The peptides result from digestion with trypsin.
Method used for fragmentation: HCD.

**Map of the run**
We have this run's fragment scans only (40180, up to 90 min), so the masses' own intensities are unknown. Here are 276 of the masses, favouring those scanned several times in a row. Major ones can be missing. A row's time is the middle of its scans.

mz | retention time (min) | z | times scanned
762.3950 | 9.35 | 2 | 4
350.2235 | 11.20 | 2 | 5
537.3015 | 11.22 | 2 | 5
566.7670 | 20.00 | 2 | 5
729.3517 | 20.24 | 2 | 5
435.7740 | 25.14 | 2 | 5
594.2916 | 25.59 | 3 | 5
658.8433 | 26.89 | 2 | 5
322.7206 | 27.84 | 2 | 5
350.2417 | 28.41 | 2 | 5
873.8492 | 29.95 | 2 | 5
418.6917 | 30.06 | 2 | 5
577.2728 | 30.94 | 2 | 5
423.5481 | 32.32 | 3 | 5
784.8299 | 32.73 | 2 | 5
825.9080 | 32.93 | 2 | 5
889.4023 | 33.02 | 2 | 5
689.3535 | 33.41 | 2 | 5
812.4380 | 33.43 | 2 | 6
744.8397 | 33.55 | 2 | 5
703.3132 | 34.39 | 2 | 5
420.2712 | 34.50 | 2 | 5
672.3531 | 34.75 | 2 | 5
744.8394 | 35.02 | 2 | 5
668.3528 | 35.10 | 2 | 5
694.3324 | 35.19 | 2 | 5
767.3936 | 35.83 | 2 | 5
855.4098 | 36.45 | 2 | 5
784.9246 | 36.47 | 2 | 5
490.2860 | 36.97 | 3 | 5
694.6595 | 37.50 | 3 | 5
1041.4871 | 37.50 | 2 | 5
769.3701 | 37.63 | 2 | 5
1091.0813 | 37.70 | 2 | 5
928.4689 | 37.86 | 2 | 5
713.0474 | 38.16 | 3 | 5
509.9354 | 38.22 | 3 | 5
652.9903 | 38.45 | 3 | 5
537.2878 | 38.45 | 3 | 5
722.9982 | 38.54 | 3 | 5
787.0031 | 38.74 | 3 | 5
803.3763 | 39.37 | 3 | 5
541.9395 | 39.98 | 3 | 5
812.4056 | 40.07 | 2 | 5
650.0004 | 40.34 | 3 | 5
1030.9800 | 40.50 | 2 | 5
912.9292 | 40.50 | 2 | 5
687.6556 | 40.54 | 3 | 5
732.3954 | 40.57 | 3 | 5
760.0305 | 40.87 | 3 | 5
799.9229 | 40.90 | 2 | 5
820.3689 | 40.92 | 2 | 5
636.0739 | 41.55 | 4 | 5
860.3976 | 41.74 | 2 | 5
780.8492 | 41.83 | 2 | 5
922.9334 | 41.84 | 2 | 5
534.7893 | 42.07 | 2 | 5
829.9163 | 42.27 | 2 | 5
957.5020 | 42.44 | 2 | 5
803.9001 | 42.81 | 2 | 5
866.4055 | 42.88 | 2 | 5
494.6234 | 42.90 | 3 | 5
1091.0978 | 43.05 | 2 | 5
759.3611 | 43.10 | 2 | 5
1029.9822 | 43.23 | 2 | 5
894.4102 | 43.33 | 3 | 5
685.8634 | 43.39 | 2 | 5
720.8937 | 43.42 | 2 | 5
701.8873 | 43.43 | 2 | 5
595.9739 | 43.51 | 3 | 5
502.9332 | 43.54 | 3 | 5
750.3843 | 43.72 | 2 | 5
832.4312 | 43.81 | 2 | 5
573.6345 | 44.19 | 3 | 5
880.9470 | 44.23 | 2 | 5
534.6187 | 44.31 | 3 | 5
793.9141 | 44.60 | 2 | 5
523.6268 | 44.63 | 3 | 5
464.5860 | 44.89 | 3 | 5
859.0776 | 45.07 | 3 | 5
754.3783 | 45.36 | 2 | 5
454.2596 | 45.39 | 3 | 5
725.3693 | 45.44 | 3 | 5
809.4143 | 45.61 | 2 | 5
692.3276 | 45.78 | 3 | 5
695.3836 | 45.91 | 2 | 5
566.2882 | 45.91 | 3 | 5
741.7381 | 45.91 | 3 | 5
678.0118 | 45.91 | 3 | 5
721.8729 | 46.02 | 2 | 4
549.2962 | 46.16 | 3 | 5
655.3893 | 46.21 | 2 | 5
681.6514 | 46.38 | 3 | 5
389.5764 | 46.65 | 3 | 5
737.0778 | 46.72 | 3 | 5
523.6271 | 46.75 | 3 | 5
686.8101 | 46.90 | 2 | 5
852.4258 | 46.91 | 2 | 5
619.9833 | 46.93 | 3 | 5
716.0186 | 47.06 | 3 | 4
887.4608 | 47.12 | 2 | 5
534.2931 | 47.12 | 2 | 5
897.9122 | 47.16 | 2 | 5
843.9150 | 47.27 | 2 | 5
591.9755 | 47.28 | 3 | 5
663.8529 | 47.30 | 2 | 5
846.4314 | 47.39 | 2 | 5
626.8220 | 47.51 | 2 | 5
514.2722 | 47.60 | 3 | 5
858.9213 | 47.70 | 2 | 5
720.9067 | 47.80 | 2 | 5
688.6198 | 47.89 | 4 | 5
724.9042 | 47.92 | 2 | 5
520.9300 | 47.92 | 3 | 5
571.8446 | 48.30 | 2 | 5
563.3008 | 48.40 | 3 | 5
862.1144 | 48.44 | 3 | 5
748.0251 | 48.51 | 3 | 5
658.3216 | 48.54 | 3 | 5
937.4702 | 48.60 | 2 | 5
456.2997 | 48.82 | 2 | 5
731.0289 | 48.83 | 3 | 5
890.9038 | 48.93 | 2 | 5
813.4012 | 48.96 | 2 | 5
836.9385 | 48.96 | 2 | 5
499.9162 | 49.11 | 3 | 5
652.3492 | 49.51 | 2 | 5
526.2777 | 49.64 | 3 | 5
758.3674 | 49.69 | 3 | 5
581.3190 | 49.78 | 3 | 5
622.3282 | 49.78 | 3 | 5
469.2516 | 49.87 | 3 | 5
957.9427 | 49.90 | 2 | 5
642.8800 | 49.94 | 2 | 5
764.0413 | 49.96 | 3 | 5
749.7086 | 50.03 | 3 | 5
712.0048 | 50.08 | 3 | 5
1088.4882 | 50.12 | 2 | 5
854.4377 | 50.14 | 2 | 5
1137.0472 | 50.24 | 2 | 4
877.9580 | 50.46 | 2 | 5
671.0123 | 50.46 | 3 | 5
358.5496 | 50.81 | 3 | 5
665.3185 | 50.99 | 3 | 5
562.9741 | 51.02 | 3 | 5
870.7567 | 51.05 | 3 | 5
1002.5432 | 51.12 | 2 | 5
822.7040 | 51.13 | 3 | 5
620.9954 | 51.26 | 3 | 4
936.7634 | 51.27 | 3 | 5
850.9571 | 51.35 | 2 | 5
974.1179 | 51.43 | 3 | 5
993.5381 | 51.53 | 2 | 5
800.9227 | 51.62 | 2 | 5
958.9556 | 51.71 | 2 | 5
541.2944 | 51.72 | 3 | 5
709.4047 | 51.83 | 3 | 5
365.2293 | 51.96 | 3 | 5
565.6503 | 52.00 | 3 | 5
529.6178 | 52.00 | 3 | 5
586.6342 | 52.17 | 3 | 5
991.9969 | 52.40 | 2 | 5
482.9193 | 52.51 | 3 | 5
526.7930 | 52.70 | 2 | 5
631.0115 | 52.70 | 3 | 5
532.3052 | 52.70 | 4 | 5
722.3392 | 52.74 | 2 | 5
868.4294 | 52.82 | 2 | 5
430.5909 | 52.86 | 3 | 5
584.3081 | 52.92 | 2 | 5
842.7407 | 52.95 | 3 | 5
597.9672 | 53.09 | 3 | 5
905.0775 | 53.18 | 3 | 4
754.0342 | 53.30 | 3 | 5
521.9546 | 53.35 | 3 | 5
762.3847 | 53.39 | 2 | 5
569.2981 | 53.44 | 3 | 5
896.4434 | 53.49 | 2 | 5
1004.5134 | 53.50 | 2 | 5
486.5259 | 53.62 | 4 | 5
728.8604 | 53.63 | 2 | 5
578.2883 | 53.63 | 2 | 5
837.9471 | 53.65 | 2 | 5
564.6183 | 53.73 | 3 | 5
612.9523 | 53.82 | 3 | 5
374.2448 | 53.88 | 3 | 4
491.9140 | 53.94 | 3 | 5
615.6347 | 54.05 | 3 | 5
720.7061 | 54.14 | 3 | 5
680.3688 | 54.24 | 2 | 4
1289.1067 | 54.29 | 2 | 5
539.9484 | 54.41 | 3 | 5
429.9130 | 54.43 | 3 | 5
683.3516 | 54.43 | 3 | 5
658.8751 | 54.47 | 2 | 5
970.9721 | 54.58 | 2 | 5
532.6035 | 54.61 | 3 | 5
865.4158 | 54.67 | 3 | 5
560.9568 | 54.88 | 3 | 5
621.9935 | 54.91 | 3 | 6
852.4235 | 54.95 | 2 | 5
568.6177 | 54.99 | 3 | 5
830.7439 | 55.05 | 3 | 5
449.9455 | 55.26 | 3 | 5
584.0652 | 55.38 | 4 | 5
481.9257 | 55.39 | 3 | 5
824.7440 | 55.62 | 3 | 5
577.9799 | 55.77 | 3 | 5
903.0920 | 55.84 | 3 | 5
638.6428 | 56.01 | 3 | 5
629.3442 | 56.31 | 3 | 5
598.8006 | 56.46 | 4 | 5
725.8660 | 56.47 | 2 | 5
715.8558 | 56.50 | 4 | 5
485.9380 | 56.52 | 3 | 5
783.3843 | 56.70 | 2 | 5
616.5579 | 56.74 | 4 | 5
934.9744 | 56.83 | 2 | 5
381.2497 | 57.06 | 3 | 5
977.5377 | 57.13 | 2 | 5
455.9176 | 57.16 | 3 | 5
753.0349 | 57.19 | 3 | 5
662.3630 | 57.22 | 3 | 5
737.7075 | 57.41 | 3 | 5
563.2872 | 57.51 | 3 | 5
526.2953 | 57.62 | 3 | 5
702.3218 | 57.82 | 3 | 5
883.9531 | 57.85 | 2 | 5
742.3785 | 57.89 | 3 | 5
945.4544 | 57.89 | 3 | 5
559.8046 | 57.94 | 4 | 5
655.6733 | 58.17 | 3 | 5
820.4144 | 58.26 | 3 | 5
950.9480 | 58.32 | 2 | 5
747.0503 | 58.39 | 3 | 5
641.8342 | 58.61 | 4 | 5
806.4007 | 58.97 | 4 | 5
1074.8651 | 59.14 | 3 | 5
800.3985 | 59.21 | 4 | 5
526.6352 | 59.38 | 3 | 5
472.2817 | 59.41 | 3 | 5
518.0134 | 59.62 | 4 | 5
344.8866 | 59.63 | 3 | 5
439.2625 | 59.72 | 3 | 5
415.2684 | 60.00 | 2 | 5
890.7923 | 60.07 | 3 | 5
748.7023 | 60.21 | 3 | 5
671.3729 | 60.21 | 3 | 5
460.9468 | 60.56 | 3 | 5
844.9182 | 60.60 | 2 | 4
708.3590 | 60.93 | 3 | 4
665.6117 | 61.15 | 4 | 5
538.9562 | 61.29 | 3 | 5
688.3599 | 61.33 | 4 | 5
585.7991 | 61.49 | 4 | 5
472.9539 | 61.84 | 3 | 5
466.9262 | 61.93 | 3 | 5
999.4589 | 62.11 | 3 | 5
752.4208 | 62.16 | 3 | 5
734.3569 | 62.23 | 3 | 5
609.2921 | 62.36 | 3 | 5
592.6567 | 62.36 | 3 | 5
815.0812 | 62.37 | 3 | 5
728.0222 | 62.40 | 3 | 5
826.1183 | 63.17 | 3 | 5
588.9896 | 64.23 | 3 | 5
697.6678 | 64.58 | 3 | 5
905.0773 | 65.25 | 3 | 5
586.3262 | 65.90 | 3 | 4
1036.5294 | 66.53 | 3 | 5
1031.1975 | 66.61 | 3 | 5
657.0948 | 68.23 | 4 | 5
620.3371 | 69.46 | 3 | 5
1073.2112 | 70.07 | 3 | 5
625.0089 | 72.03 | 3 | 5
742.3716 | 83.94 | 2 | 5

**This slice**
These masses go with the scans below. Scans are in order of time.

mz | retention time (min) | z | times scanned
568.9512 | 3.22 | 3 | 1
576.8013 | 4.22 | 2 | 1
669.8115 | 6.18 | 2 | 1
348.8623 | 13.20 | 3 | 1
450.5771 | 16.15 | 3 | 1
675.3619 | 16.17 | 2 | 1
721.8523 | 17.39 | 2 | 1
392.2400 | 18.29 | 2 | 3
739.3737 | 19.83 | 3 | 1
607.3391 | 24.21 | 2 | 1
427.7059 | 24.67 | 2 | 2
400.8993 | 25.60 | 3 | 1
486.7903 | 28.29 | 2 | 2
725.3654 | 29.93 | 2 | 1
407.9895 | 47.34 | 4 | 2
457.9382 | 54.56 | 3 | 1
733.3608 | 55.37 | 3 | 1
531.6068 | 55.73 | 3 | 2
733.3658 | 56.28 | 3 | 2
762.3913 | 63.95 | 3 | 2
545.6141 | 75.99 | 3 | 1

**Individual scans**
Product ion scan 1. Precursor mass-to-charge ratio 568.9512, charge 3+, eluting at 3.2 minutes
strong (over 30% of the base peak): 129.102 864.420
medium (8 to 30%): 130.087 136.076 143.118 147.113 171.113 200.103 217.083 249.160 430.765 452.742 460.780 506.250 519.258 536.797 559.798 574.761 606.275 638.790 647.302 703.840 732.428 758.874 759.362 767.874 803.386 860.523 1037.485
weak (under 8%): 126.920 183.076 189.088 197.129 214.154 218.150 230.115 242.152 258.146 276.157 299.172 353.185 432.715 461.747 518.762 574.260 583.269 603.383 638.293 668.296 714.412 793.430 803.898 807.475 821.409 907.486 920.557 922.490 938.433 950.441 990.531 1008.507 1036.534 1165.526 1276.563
ID: VAQLQQSESKSDQEK 0.99
Annotation: 147.113 -> y1 | 276.157 -> y2 | 606.275 -> y5 | 821.409 -> y7 | 950.441 -> y8 | 1037.485 -> y9 | 1165.526 -> y10 | 583.269 -> y10++ | 647.302 -> y11++ | 703.840 -> y12++ | 767.874 -> y13++ | 803.386 -> y14++ | 171.113 -> b2 | 299.172 -> b3 | 129.102 -> y1-H2O | 130.087 -> y1-NH3 | 258.146 -> y2-H2O | 574.260 -> y10-H2O++ | 574.761 -> y10-NH3++ | 1276.563 -> y11-NH3 | 638.293 -> y11-H2O++ | 638.790 -> y11-NH3++ | 758.874 -> y13-H2O++ | 759.362 -> y13-NH3++ | 143.118 -> a2

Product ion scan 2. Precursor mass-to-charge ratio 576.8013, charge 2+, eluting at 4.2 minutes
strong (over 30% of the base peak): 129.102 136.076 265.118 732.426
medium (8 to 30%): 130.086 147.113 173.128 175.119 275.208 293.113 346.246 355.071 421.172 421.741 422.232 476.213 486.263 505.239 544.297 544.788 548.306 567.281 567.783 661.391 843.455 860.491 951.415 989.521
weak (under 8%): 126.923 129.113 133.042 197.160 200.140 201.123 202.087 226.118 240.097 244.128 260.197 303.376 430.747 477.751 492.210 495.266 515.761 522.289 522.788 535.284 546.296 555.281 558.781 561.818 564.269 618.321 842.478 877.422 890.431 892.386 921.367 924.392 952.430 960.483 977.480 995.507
ID: YEQALSDAKK 0.99
Annotation: 147.113 -> y1 | 275.208 -> y2 | 346.246 -> y3 | 548.306 -> y5 | 661.391 -> y6 | 732.426 -> y7 | 860.491 -> y8 | 430.747 -> y8++ | 989.521 -> y9 | 495.266 -> y9++ | 293.113 -> b2 | 421.172 -> b3 | 492.210 -> b4 | 129.102 -> y1-H2O | 130.086 -> y1-NH3 | 842.478 -> y8-H2O | 843.455 -> y8-NH3 | 421.741 -> y8-H2O++ | 422.232 -> y8-NH3++ | 486.263 -> y9-H2O++ | 265.118 -> a2 | 173.128 -> internal-LS-CO | 200.140 -> internal-AK | 201.123 -> internal-LS | 136.076 -> imm Y

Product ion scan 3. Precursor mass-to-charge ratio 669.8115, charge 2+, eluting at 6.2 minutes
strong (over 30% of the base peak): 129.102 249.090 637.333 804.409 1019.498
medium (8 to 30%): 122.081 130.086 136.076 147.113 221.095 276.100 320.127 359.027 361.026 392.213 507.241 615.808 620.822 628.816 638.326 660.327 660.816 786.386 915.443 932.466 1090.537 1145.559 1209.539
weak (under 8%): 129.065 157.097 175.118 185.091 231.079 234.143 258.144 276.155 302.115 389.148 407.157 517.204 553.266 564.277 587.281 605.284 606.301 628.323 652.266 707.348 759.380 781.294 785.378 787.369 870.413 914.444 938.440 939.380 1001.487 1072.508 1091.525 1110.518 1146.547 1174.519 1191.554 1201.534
ID: M(+15.99)TASQPTVDGTSK 0.99
Annotation: 147.113 -> y1 | 234.143 -> y2 | 392.213 -> y4 | 507.241 -> y5 | 606.301 -> y6 | 707.348 -> y7 | 804.409 -> y8 | 932.466 -> y9 | 1019.498 -> y10 | 1090.537 -> y11 | 249.090 -> b2 | 320.127 -> b3 | 407.157 -> b4 | 129.102 -> y1-H2O | 130.086 -> y1-NH3 | 915.443 -> y9-NH3 | 1001.487 -> y10-H2O | 185.091 -> b2-CH4SO | 231.079 -> b2-H2O | 302.115 -> b3-H2O | 389.148 -> b4-H2O | 517.204 -> b5-H2O | 221.095 -> a2

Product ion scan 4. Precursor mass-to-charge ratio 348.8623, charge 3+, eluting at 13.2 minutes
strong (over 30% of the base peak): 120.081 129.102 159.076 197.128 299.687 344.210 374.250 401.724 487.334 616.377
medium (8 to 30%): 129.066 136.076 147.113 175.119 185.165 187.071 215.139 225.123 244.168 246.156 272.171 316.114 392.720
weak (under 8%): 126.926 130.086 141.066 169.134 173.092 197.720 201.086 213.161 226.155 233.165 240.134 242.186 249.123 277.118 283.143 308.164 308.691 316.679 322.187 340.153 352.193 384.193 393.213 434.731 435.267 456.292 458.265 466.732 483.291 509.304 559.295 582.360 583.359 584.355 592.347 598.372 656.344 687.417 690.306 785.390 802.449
ID: EIDAELKAR 0.99
Annotation: 175.119 -> y1 | 246.156 -> y2 | 374.250 -> y3 | 487.334 -> y4 | 244.168 -> y4++ | 616.377 -> y5 | 308.691 -> y5++ | 687.417 -> y6 | 344.210 -> y6++ | 401.724 -> y7++ | 458.265 -> y8++ | 598.372 -> y5-H2O | 299.687 -> y5-H2O++ | 392.720 -> y7-H2O++ | 393.213 -> y7-NH3++ | 225.123 -> b2-H2O | 340.153 -> b3-H2O | 215.139 -> a2 | 159.076 -> internal-DA-CO | 173.092 -> internal-AE-CO | 187.071 -> internal-DA | 201.086 -> internal-AE | 242.186 -> internal-LK | 316.114 -> internal-DAE

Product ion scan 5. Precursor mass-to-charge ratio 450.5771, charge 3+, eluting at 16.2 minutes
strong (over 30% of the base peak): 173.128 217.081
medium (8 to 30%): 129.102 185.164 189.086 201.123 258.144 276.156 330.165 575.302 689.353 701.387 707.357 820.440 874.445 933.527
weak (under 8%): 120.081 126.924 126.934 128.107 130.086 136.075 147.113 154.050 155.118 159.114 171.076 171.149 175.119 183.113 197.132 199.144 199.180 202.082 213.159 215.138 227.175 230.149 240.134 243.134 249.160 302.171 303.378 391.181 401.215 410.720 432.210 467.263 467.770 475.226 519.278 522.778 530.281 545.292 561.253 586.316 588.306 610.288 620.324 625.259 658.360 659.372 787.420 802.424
ID: TVSEILSTKDEK 0.99
Annotation: 147.113 -> y1 | 276.156 -> y2 | 391.181 -> y3 | 519.278 -> y4 | 620.324 -> y5 | 707.357 -> y6 | 820.440 -> y7 | 410.720 -> y7++ | 933.527 -> y8 | 467.263 -> y8++ | 575.302 -> y10++ | 201.123 -> b2 | 530.281 -> b5 | 129.102 -> y1-H2O | 130.086 -> y1-NH3 | 258.144 -> y2-H2O | 802.424 -> y7-H2O | 522.778 -> y9-H2O++ | 183.113 -> b2-H2O | 173.128 -> a2 | 171.076 -> internal-ST-H2O | 189.086 -> internal-ST | 199.180 -> internal-IL-CO | 215.138 -> internal-EI-CO | 217.081 -> internal-SE | 227.175 -> internal-IL | 230.149 -> internal-TK | 243.134 -> internal-EI | 302.171 -> internal-LST | 330.165 -> internal-SEI | 432.210 -> internal-STKD

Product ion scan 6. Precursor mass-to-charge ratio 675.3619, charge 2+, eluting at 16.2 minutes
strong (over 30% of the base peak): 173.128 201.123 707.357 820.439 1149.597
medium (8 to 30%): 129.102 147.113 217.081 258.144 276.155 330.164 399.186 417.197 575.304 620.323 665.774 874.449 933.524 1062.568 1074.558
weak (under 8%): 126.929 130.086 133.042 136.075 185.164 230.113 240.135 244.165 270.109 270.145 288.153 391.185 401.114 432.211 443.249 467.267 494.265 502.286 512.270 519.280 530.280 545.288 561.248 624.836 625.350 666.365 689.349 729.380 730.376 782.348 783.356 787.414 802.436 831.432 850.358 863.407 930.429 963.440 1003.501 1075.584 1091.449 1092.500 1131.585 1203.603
The same neutral mass as scan 5, in a different charge state and at about the same time. The peaks in common include that scan's y3, y4, y5, y6, y7, y8, y8++ and y10++.
ID: TVSEILSTKDEK 0.99
Annotation: 147.113 -> y1 | 276.155 -> y2 | 391.185 -> y3 | 519.280 -> y4 | 620.323 -> y5 | 707.357 -> y6 | 820.439 -> y7 | 933.524 -> y8 | 467.267 -> y8++ | 1062.568 -> y9 | 1149.597 -> y10 | 575.304 -> y10++ | 624.836 -> y11++ | 201.123 -> b2 | 288.153 -> b3 | 417.197 -> b4 | 530.280 -> b5 | 1074.558 -> b10 | 1203.603 -> b11 | 129.102 -> y1-H2O | 130.086 -> y1-NH3 | 258.144 -> y2-H2O | 689.349 -> y6-H2O | 802.436 -> y7-H2O | 1131.585 -> y10-H2O | 270.145 -> b3-H2O | 399.186 -> b4-H2O | 512.270 -> b5-H2O | 625.350 -> b6-H2O | 173.128 -> a2 | 502.286 -> a5 | 217.081 -> internal-SE | 330.164 -> internal-SEI | 432.211 -> internal-STKD | 443.249 -> internal-SEIL

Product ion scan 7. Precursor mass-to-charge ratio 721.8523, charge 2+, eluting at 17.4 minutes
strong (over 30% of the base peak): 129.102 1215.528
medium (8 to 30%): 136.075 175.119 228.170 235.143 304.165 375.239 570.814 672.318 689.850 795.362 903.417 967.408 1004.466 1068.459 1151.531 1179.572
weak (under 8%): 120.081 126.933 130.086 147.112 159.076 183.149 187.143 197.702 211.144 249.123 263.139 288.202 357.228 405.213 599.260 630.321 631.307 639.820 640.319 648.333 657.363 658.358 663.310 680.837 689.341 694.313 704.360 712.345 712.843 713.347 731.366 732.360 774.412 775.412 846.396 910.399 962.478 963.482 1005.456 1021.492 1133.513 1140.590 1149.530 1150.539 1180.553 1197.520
ID: VKFTGDTGSLM(+15.99)DR 0.99
Annotation: 175.119 -> y1 | 694.313 -> y6 | 795.362 -> y7 | 910.399 -> y8 | 967.408 -> y9 | 1068.459 -> y10 | 1215.528 -> y11 | 672.318 -> y12++ | 228.170 -> b2 | 375.239 -> b3 | 648.333 -> b6 | 846.396 -> y8-CH4SO | 903.417 -> y9-CH4SO | 1004.466 -> y10-CH4SO | 1151.531 -> y11-CH4SO | 1197.520 -> y11-H2O | 599.260 -> y11-H2O++ | 640.319 -> y12-CH4SO++ | 663.310 -> y12-H2O++ | 211.144 -> b2-NH3 | 357.228 -> b3-H2O | 630.321 -> b6-H2O | 631.307 -> b6-NH3 | 731.366 -> b7-H2O | 732.360 -> b7-NH3 | 689.850 -> precursor-CH4SO++ | 712.843 -> precursor-H2O++ | 713.347 -> precursor-NH3++ | 120.081 -> imm F

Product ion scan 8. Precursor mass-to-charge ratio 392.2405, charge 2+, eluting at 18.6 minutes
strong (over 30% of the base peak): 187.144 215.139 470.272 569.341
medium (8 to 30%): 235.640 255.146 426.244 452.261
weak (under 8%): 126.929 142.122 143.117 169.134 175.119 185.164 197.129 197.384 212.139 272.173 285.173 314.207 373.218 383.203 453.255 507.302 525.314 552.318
ID: TIVPTPR 0.99
Annotation: 175.119 -> y1 | 272.173 -> y2 | 373.218 -> y3 | 470.272 -> y4 | 235.640 -> y4++ | 569.341 -> y5 | 285.173 -> y5++ | 215.139 -> b2 | 314.207 -> b3 | 255.146 -> y2-NH3 | 452.261 -> y4-H2O | 552.318 -> y5-NH3 | 197.129 -> b2-H2O | 187.144 -> a2

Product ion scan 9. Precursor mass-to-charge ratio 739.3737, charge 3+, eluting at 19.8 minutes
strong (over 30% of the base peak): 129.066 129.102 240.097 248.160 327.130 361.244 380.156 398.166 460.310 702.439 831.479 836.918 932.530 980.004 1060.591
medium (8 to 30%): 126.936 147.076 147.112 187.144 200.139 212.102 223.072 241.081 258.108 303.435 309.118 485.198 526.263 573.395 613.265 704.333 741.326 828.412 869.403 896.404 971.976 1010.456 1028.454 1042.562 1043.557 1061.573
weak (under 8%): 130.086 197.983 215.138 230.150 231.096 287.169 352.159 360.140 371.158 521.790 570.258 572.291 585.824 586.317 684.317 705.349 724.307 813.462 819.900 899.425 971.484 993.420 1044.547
ID: EQSAKPGSENQQTEEIVLTK 0.99
Annotation: 147.112 -> y1 | 248.160 -> y2 | 361.244 -> y3 | 460.310 -> y4 | 573.395 -> y5 | 702.439 -> y6 | 831.479 -> y7 | 932.530 -> y8 | 1060.591 -> y9 | 836.918 -> y15++ | 980.004 -> y18++ | 258.108 -> b2 | 1028.454 -> b10 | 129.102 -> y1-H2O | 130.086 -> y1-NH3 | 230.150 -> y2-H2O | 813.462 -> y7-H2O | 1042.562 -> y9-H2O | 1043.557 -> y9-NH3 | 521.790 -> y9-H2O++ | 585.824 -> y10-H2O++ | 586.317 -> y10-NH3++ | 828.412 -> y15-NH3++ | 971.484 -> y18-NH3++ | 240.097 -> b2-H2O | 241.081 -> b2-NH3 | 327.130 -> b3-H2O | 398.166 -> b4-H2O | 526.263 -> b5-H2O | 896.404 -> b9-H2O | 1010.456 -> b10-H2O | 570.258 -> b11-NH3++ | 684.317 -> b13-H2O++ | 187.144 -> internal-LT-CO | 200.139 -> internal-AK | 215.138 -> internal-LT | 231.096 -> internal-TE | 287.169 -> internal-SAK | 360.140 -> internal-TEE | 371.158 -> internal-PGSE | 485.198 -> internal-PGSEN

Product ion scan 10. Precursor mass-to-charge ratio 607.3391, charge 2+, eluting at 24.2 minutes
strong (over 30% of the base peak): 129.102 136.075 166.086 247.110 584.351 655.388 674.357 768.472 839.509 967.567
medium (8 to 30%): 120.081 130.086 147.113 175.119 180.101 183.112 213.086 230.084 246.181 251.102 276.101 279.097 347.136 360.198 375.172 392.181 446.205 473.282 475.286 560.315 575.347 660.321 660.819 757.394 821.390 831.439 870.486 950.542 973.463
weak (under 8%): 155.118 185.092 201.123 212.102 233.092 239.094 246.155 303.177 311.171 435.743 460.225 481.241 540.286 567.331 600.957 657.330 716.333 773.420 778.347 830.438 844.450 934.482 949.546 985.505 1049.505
ID: VM(+15.99)QAIAPALQR 0.99
Annotation: 175.119 -> y1 | 303.177 -> y2 | 584.351 -> y5 | 655.388 -> y6 | 768.472 -> y7 | 839.509 -> y8 | 967.567 -> y9 | 247.110 -> b2 | 375.172 -> b3 | 446.205 -> b4 | 950.542 -> y9-NH3 | 183.112 -> b2-CH4SO | 311.171 -> b3-CH4SO | 276.101 -> internal-M(+15.99)Q | 347.136 -> internal-M(+15.99)QA | 460.225 -> internal-M(+15.99)QAI
Looks chimeric with: YDLM(+15.99)NSINAR, charge 2, m/z 606.79; its peaks: 246.155 -> y2 | 279.097 -> b2 | 360.198 -> y3 | 392.181 -> b3 | 473.282 -> y4 | 560.315 -> y5 | 674.357 -> y6 | 821.390 -> y7 | 934.482 -> y8 | 1049.505 -> y9

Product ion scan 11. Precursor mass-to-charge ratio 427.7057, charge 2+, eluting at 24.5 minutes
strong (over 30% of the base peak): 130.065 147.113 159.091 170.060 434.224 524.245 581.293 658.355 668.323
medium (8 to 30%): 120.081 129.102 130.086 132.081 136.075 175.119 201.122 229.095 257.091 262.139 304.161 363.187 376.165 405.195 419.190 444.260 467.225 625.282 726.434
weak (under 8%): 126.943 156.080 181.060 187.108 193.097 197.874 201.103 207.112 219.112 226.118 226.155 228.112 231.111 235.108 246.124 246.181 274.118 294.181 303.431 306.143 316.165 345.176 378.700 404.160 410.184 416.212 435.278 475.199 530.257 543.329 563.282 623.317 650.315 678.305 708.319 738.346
ID: WSFATDK 0.99
Annotation: 147.113 -> y1 | 262.139 -> y2 | 363.187 -> y3 | 434.224 -> y4 | 581.293 -> y5 | 668.323 -> y6 | 274.118 -> b2 | 129.102 -> y1-H2O | 130.086 -> y1-NH3 | 345.176 -> y3-H2O | 416.212 -> y4-H2O | 563.282 -> y5-H2O | 650.315 -> y6-H2O | 246.124 -> a2 | 419.190 -> precursor-NH3++ | 207.112 -> internal-SF-CO | 219.112 -> internal-FA | 235.108 -> internal-SF | 306.143 -> internal-SFA | 120.081 -> imm F | 159.091 -> imm W

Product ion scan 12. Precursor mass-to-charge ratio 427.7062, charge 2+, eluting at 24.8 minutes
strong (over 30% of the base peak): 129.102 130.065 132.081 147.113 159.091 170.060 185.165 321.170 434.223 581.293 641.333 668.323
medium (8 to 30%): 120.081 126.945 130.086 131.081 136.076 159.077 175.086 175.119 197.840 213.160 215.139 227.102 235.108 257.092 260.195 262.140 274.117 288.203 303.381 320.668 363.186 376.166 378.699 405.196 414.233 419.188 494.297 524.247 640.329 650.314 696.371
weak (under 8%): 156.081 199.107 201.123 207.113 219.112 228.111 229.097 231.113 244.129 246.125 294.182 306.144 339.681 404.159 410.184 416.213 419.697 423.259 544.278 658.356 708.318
The same precursor as scan 11 and at about the same time. The peaks in common include that scan's b2, y1, y2, y3, y4, y5 and y6.
ID: WSFATDK 0.99
Annotation: 147.113 -> y1 | 262.140 -> y2 | 363.186 -> y3 | 434.223 -> y4 | 581.293 -> y5 | 668.323 -> y6 | 274.117 -> b2 | 129.102 -> y1-H2O | 130.086 -> y1-NH3 | 244.129 -> y2-H2O | 416.213 -> y4-H2O | 650.314 -> y6-H2O | 246.125 -> a2 | 419.188 -> precursor-NH3++ | 306.144 -> internal-SFA | 120.081 -> imm F | 159.091 -> imm W

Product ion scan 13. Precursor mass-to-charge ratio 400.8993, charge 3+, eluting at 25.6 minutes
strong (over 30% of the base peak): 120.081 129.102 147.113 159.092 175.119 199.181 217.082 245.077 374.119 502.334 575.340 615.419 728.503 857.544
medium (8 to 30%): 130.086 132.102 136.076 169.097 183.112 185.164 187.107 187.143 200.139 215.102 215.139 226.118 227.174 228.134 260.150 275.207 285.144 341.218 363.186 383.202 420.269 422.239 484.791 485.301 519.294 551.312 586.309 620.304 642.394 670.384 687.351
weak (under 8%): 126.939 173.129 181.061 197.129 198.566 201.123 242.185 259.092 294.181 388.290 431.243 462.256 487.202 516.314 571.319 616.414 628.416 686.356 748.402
ID: VDEELLNLKK 0.99
Annotation: 147.113 -> y1 | 275.207 -> y2 | 388.290 -> y3 | 502.334 -> y4 | 615.419 -> y5 | 728.503 -> y6 | 857.544 -> y7 | 551.312 -> y9++ | 215.102 -> b2 | 129.102 -> y1-H2O | 130.086 -> y1-NH3 | 420.269 -> y7-H2O++ | 484.791 -> y8-H2O++ | 187.107 -> a2 | 341.218 -> internal-LLN | 374.119 -> internal-DEE | 487.202 -> internal-DEEL

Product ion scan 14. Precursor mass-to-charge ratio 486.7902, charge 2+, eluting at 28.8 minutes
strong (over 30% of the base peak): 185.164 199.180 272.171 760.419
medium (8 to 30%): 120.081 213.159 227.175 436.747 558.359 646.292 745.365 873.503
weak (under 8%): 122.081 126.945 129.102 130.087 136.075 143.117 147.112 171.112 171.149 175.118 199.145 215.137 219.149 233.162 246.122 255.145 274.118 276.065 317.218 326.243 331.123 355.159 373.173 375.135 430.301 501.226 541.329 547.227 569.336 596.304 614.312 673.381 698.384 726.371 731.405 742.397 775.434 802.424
ID: VISDQLGLK 0.99
Annotation: 147.112 -> y1 | 317.218 -> y3 | 430.301 -> y4 | 558.359 -> y5 | 673.381 -> y6 | 760.419 -> y7 | 873.503 -> y8 | 213.159 -> b2 | 129.102 -> y1-H2O | 130.087 -> y1-NH3 | 541.329 -> y5-NH3 | 185.164 -> a2 | 143.117 -> internal-LG-CO | 171.112 -> internal-LG | 331.123 -> internal-SDQ
Looks chimeric with: LLVVC(+57.02)DPR, charge 2, m/z 486.27; its peaks: 175.118 -> y1 | 227.175 -> b2 | 272.171 -> y2 | 326.243 -> b3 | 547.227 -> y4 | 646.292 -> y5 | 745.365 -> y6

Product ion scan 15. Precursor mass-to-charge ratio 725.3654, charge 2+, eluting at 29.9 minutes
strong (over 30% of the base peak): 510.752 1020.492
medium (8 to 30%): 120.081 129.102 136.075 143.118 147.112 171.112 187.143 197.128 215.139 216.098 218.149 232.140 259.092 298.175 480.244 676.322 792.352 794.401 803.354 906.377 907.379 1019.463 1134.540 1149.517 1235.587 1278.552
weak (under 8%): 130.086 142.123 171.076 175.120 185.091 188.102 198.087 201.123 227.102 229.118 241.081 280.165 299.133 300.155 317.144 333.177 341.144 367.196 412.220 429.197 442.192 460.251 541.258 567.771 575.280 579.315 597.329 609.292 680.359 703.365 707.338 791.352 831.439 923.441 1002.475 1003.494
ID: LTTNPENTVFDAK 0.99
Annotation: 147.112 -> y1 | 218.149 -> y2 | 333.177 -> y3 | 480.244 -> y4 | 579.315 -> y5 | 680.359 -> y6 | 794.401 -> y7 | 923.441 -> y8 | 1020.492 -> y9 | 510.752 -> y9++ | 1134.540 -> y10 | 567.771 -> y10++ | 1235.587 -> y11 | 215.139 -> b2 | 129.102 -> y1-H2O | 130.086 -> y1-NH3 | 201.123 -> y2-NH3 | 609.292 -> y11-H2O++ | 197.128 -> b2-H2O | 298.175 -> b3-H2O | 412.220 -> b4-H2O | 187.143 -> a2 | 188.102 -> internal-TN-CO | 198.087 -> internal-TN-H2O | 216.098 -> internal-TN | 227.102 -> internal-PE | 299.133 -> internal-TTN-H2O | 317.144 -> internal-TTN | 341.144 -> internal-NPE | 442.192 -> internal-TNPE | 541.258 -> internal-PENTV | 120.081 -> imm F

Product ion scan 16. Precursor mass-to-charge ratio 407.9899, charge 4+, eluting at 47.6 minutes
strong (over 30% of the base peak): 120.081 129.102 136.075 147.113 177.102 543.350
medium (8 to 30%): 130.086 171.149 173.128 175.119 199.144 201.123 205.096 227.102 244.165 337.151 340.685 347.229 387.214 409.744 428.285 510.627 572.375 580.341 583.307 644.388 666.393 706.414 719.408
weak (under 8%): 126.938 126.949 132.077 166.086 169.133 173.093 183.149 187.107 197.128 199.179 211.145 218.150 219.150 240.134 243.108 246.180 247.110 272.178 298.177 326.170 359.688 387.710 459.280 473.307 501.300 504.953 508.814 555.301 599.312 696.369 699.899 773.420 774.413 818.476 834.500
ID: unassigned

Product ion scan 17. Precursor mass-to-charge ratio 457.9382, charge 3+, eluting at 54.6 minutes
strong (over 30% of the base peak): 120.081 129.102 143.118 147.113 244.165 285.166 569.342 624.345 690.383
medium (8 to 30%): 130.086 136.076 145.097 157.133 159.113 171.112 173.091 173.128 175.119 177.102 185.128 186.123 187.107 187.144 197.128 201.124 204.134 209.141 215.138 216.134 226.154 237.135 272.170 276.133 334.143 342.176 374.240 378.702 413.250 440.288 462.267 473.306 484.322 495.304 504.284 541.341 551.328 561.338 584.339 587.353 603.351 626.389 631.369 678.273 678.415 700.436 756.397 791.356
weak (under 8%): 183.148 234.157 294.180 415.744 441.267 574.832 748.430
ID: KVAGGVGISVM(+15.99)LPK 0.95
Annotation: 147.113 -> y1 | 244.165 -> y2 | 504.284 -> y4 | 603.351 -> y5 | 690.383 -> y6 | 413.250 -> b5 | 569.342 -> b7 | 129.102 -> y1-H2O | 130.086 -> y1-NH3 | 226.154 -> y2-H2O | 440.288 -> y4-CH4SO | 626.389 -> y6-CH4SO | 551.328 -> b7-H2O | 541.341 -> a7

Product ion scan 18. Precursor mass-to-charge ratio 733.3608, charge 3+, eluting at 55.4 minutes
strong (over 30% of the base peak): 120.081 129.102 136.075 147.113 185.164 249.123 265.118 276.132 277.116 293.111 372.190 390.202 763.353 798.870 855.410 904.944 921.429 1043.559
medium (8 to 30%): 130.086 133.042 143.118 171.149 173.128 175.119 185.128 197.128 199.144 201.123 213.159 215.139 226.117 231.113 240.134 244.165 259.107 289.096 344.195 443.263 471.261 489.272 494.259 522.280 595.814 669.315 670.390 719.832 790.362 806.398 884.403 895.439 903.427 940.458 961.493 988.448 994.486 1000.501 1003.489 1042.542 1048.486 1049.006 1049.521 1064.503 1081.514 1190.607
ID: EFIVLASTC(+57.02)QKPSQDEFAK 0.90
Annotation: 147.113 -> y1 | 494.259 -> y4 | 921.429 -> y8 | 1049.521 -> y9 | 669.315 -> y11++ | 719.832 -> y12++ | 763.353 -> y13++ | 798.870 -> y14++ | 855.410 -> y15++ | 904.944 -> y16++ | 961.493 -> y17++ | 277.116 -> b2 | 390.202 -> b3 | 489.272 -> b4 | 129.102 -> y1-H2O | 130.086 -> y1-NH3 | 201.123 -> y2-NH3 | 903.427 -> y8-H2O | 790.362 -> y14-NH3++ | 259.107 -> b2-H2O | 372.190 -> b3-H2O | 471.261 -> b4-H2O | 1003.489 -> b9-H2O | 249.123 -> a2 | 185.128 -> internal-LA | 185.164 -> internal-IV-CO | 213.159 -> internal-IV | 289.096 -> internal-C(+57.02)Q | 120.081 -> imm F | 133.042 -> imm C(cam)

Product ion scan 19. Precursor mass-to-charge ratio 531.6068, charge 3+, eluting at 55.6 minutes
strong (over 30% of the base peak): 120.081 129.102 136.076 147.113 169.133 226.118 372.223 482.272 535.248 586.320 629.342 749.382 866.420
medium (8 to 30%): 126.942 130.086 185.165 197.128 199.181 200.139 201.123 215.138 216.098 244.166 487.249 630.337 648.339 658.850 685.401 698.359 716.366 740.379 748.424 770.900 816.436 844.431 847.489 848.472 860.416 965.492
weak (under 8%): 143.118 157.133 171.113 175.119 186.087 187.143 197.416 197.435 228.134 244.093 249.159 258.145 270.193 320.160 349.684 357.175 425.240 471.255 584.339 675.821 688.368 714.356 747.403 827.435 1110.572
ID: RLPDFSQYVDPQK 0.99
Annotation: 147.113 -> y1 | 372.223 -> y3 | 487.249 -> y4 | 586.320 -> y5 | 749.382 -> y6 | 270.193 -> b2 | 482.272 -> b4 | 629.342 -> b5 | 716.366 -> b6 | 844.431 -> b7 | 129.102 -> y1-H2O | 130.086 -> y1-NH3 | 258.145 -> y2-NH3 | 860.416 -> y7-NH3 | 175.119 -> b3-H2O++ | 698.359 -> b6-H2O | 349.684 -> b6-H2O++ | 816.436 -> a7 | 216.098 -> internal-SQ | 226.118 -> internal-PQ | 120.081 -> imm F | 136.076 -> imm Y

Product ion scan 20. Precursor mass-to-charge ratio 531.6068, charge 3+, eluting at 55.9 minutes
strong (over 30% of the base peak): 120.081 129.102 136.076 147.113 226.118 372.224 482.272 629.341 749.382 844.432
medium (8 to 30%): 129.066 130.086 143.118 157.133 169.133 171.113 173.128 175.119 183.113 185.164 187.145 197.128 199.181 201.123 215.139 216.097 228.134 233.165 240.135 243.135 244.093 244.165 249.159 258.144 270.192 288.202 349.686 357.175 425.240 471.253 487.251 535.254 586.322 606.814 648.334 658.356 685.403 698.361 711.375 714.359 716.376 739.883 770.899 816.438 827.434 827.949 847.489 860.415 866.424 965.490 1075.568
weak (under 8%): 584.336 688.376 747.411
The same precursor as scan 19 and at about the same time. The peaks in common include scan 19's b5, b6, b7, y1, y3, y4, y5 and y6.
ID: RLPDFSQYVDPQK 0.99
Annotation: 147.113 -> y1 | 372.224 -> y3 | 487.251 -> y4 | 586.322 -> y5 | 749.382 -> y6 | 270.192 -> b2 | 482.272 -> b4 | 629.341 -> b5 | 716.376 -> b6 | 844.432 -> b7 | 129.102 -> y1-H2O | 130.086 -> y1-NH3 | 258.144 -> y2-NH3 | 860.415 -> y7-NH3 | 175.119 -> b3-H2O++ | 698.361 -> b6-H2O | 349.686 -> b6-H2O++ | 688.376 -> a6 | 816.438 -> a7 | 216.097 -> internal-SQ | 226.118 -> internal-PQ | 120.081 -> imm F | 136.076 -> imm Y

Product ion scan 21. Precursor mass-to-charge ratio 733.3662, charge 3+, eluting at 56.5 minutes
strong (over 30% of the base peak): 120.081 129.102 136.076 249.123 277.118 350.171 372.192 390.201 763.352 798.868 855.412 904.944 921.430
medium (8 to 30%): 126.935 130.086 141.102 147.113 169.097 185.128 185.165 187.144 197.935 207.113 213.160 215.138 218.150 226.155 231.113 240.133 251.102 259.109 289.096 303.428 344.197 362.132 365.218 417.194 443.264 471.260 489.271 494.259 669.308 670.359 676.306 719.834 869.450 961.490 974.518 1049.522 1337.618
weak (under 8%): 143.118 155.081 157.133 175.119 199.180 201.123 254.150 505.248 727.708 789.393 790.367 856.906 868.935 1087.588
Same precursor as scan 18. Shared peaks include that scan's y9, y11++, y12++, y13++, y14++, y15++, y16++ and y17++.
ID: EFIVLASTC(+57.02)QKPSQDEFAK 0.99
Annotation: 147.113 -> y1 | 218.150 -> y2 | 365.218 -> y3 | 494.259 -> y4 | 921.430 -> y8 | 1049.522 -> y9 | 1337.618 -> y11 | 669.308 -> y11++ | 719.834 -> y12++ | 763.352 -> y13++ | 798.868 -> y14++ | 855.412 -> y15++ | 904.944 -> y16++ | 961.490 -> y17++ | 277.118 -> b2 | 390.201 -> b3 | 489.271 -> b4 | 129.102 -> y1-H2O | 130.086 -> y1-NH3 | 201.123 -> y2-NH3 | 259.109 -> b2-H2O | 372.192 -> b3-H2O | 471.260 -> b4-H2O | 249.123 -> a2 | 157.133 -> internal-LA-CO | 185.128 -> internal-LA | 185.165 -> internal-IV-CO | 213.160 -> internal-IV | 226.155 -> internal-KP | 289.096 -> internal-C(+57.02)Q | 417.194 -> internal-C(+57.02)QK | 120.081 -> imm F

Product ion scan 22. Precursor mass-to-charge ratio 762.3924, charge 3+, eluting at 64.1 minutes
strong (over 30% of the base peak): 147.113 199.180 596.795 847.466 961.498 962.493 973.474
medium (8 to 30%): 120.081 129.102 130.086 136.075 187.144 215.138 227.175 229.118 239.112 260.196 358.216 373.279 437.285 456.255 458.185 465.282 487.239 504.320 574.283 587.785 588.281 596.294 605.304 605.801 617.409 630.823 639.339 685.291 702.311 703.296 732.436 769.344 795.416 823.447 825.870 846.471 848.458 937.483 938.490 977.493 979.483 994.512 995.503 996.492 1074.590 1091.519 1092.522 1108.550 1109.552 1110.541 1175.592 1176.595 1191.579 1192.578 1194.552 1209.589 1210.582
ID: unknown
Part of the spectrum fits: IITHPNFNGNTLDNDIMLIK, charge 3, m/z 761.73; its peaks: 147.113 -> y1 | 227.175 -> b2 | 260.196 -> y2 | 373.279 -> y3 | 465.282 -> b4 | 504.320 -> y4 | 617.409 -> y5 | 732.436 -> y6 | 823.447 -> b7 | 846.471 -> y7 | 937.483 -> b8 | 961.498 -> y8 | 994.512 -> b9 | 1074.590 -> y9 | 1108.550 -> b10

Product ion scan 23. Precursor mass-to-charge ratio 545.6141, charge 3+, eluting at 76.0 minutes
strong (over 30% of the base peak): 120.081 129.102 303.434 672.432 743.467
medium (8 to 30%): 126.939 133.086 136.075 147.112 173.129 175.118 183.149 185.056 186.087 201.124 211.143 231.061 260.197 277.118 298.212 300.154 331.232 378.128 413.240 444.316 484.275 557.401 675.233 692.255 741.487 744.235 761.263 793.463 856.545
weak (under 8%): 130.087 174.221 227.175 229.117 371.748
ID: DDFENASLADILALK 0.99
Annotation: 147.112 -> y1 | 260.197 -> y2 | 331.232 -> y3 | 444.316 -> y4 | 557.401 -> y5 | 672.432 -> y6 | 743.467 -> y7 | 856.545 -> y8 | 231.061 -> b2 | 378.128 -> b3 | 692.255 -> b6 | 129.102 -> y1-H2O | 130.087 -> y1-NH3 | 675.233 -> b6-NH3 | 761.263 -> b7-H2O | 173.129 -> internal-SL-CO | 186.087 -> internal-NA | 201.124 -> internal-SL | 227.175 -> internal-IL | 229.117 -> internal-DI | 277.118 -> internal-FE | 298.212 -> internal-ILA | 300.154 -> internal-LAD | 413.240 -> internal-LADI | 120.081 -> imm F

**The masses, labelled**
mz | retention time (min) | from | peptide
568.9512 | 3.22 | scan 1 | VAQLQQSESKSDQEK
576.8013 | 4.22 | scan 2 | YEQALSDAKK
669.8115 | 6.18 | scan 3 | M(+15.99)TASQPTVDGTSK
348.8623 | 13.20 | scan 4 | EIDAELKAR
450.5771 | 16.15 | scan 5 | TVSEILSTKDEK
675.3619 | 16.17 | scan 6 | TVSEILSTKDEK
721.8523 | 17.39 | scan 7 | VKFTGDTGSLM(+15.99)DR
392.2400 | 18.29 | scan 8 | TIVPTPR
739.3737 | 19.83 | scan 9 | EQSAKPGSENQQTEEIVLTK
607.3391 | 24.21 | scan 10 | VM(+15.99)QAIAPALQR
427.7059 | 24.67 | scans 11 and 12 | WSFATDK
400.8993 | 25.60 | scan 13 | VDEELLNLKK
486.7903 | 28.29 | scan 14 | VISDQLGLK
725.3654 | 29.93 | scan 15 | LTTNPENTVFDAK
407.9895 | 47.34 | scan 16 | unknown
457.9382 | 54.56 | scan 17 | KVAGGVGISVM(+15.99)LPK
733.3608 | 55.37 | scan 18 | EFIVLASTC(+57.02)QKPSQDEFAK
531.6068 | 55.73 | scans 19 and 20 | RLPDFSQYVDPQK
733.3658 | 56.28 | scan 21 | EFIVLASTC(+57.02)QKPSQDEFAK
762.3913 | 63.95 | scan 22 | unknown
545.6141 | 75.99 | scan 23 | DDFENASLADILALK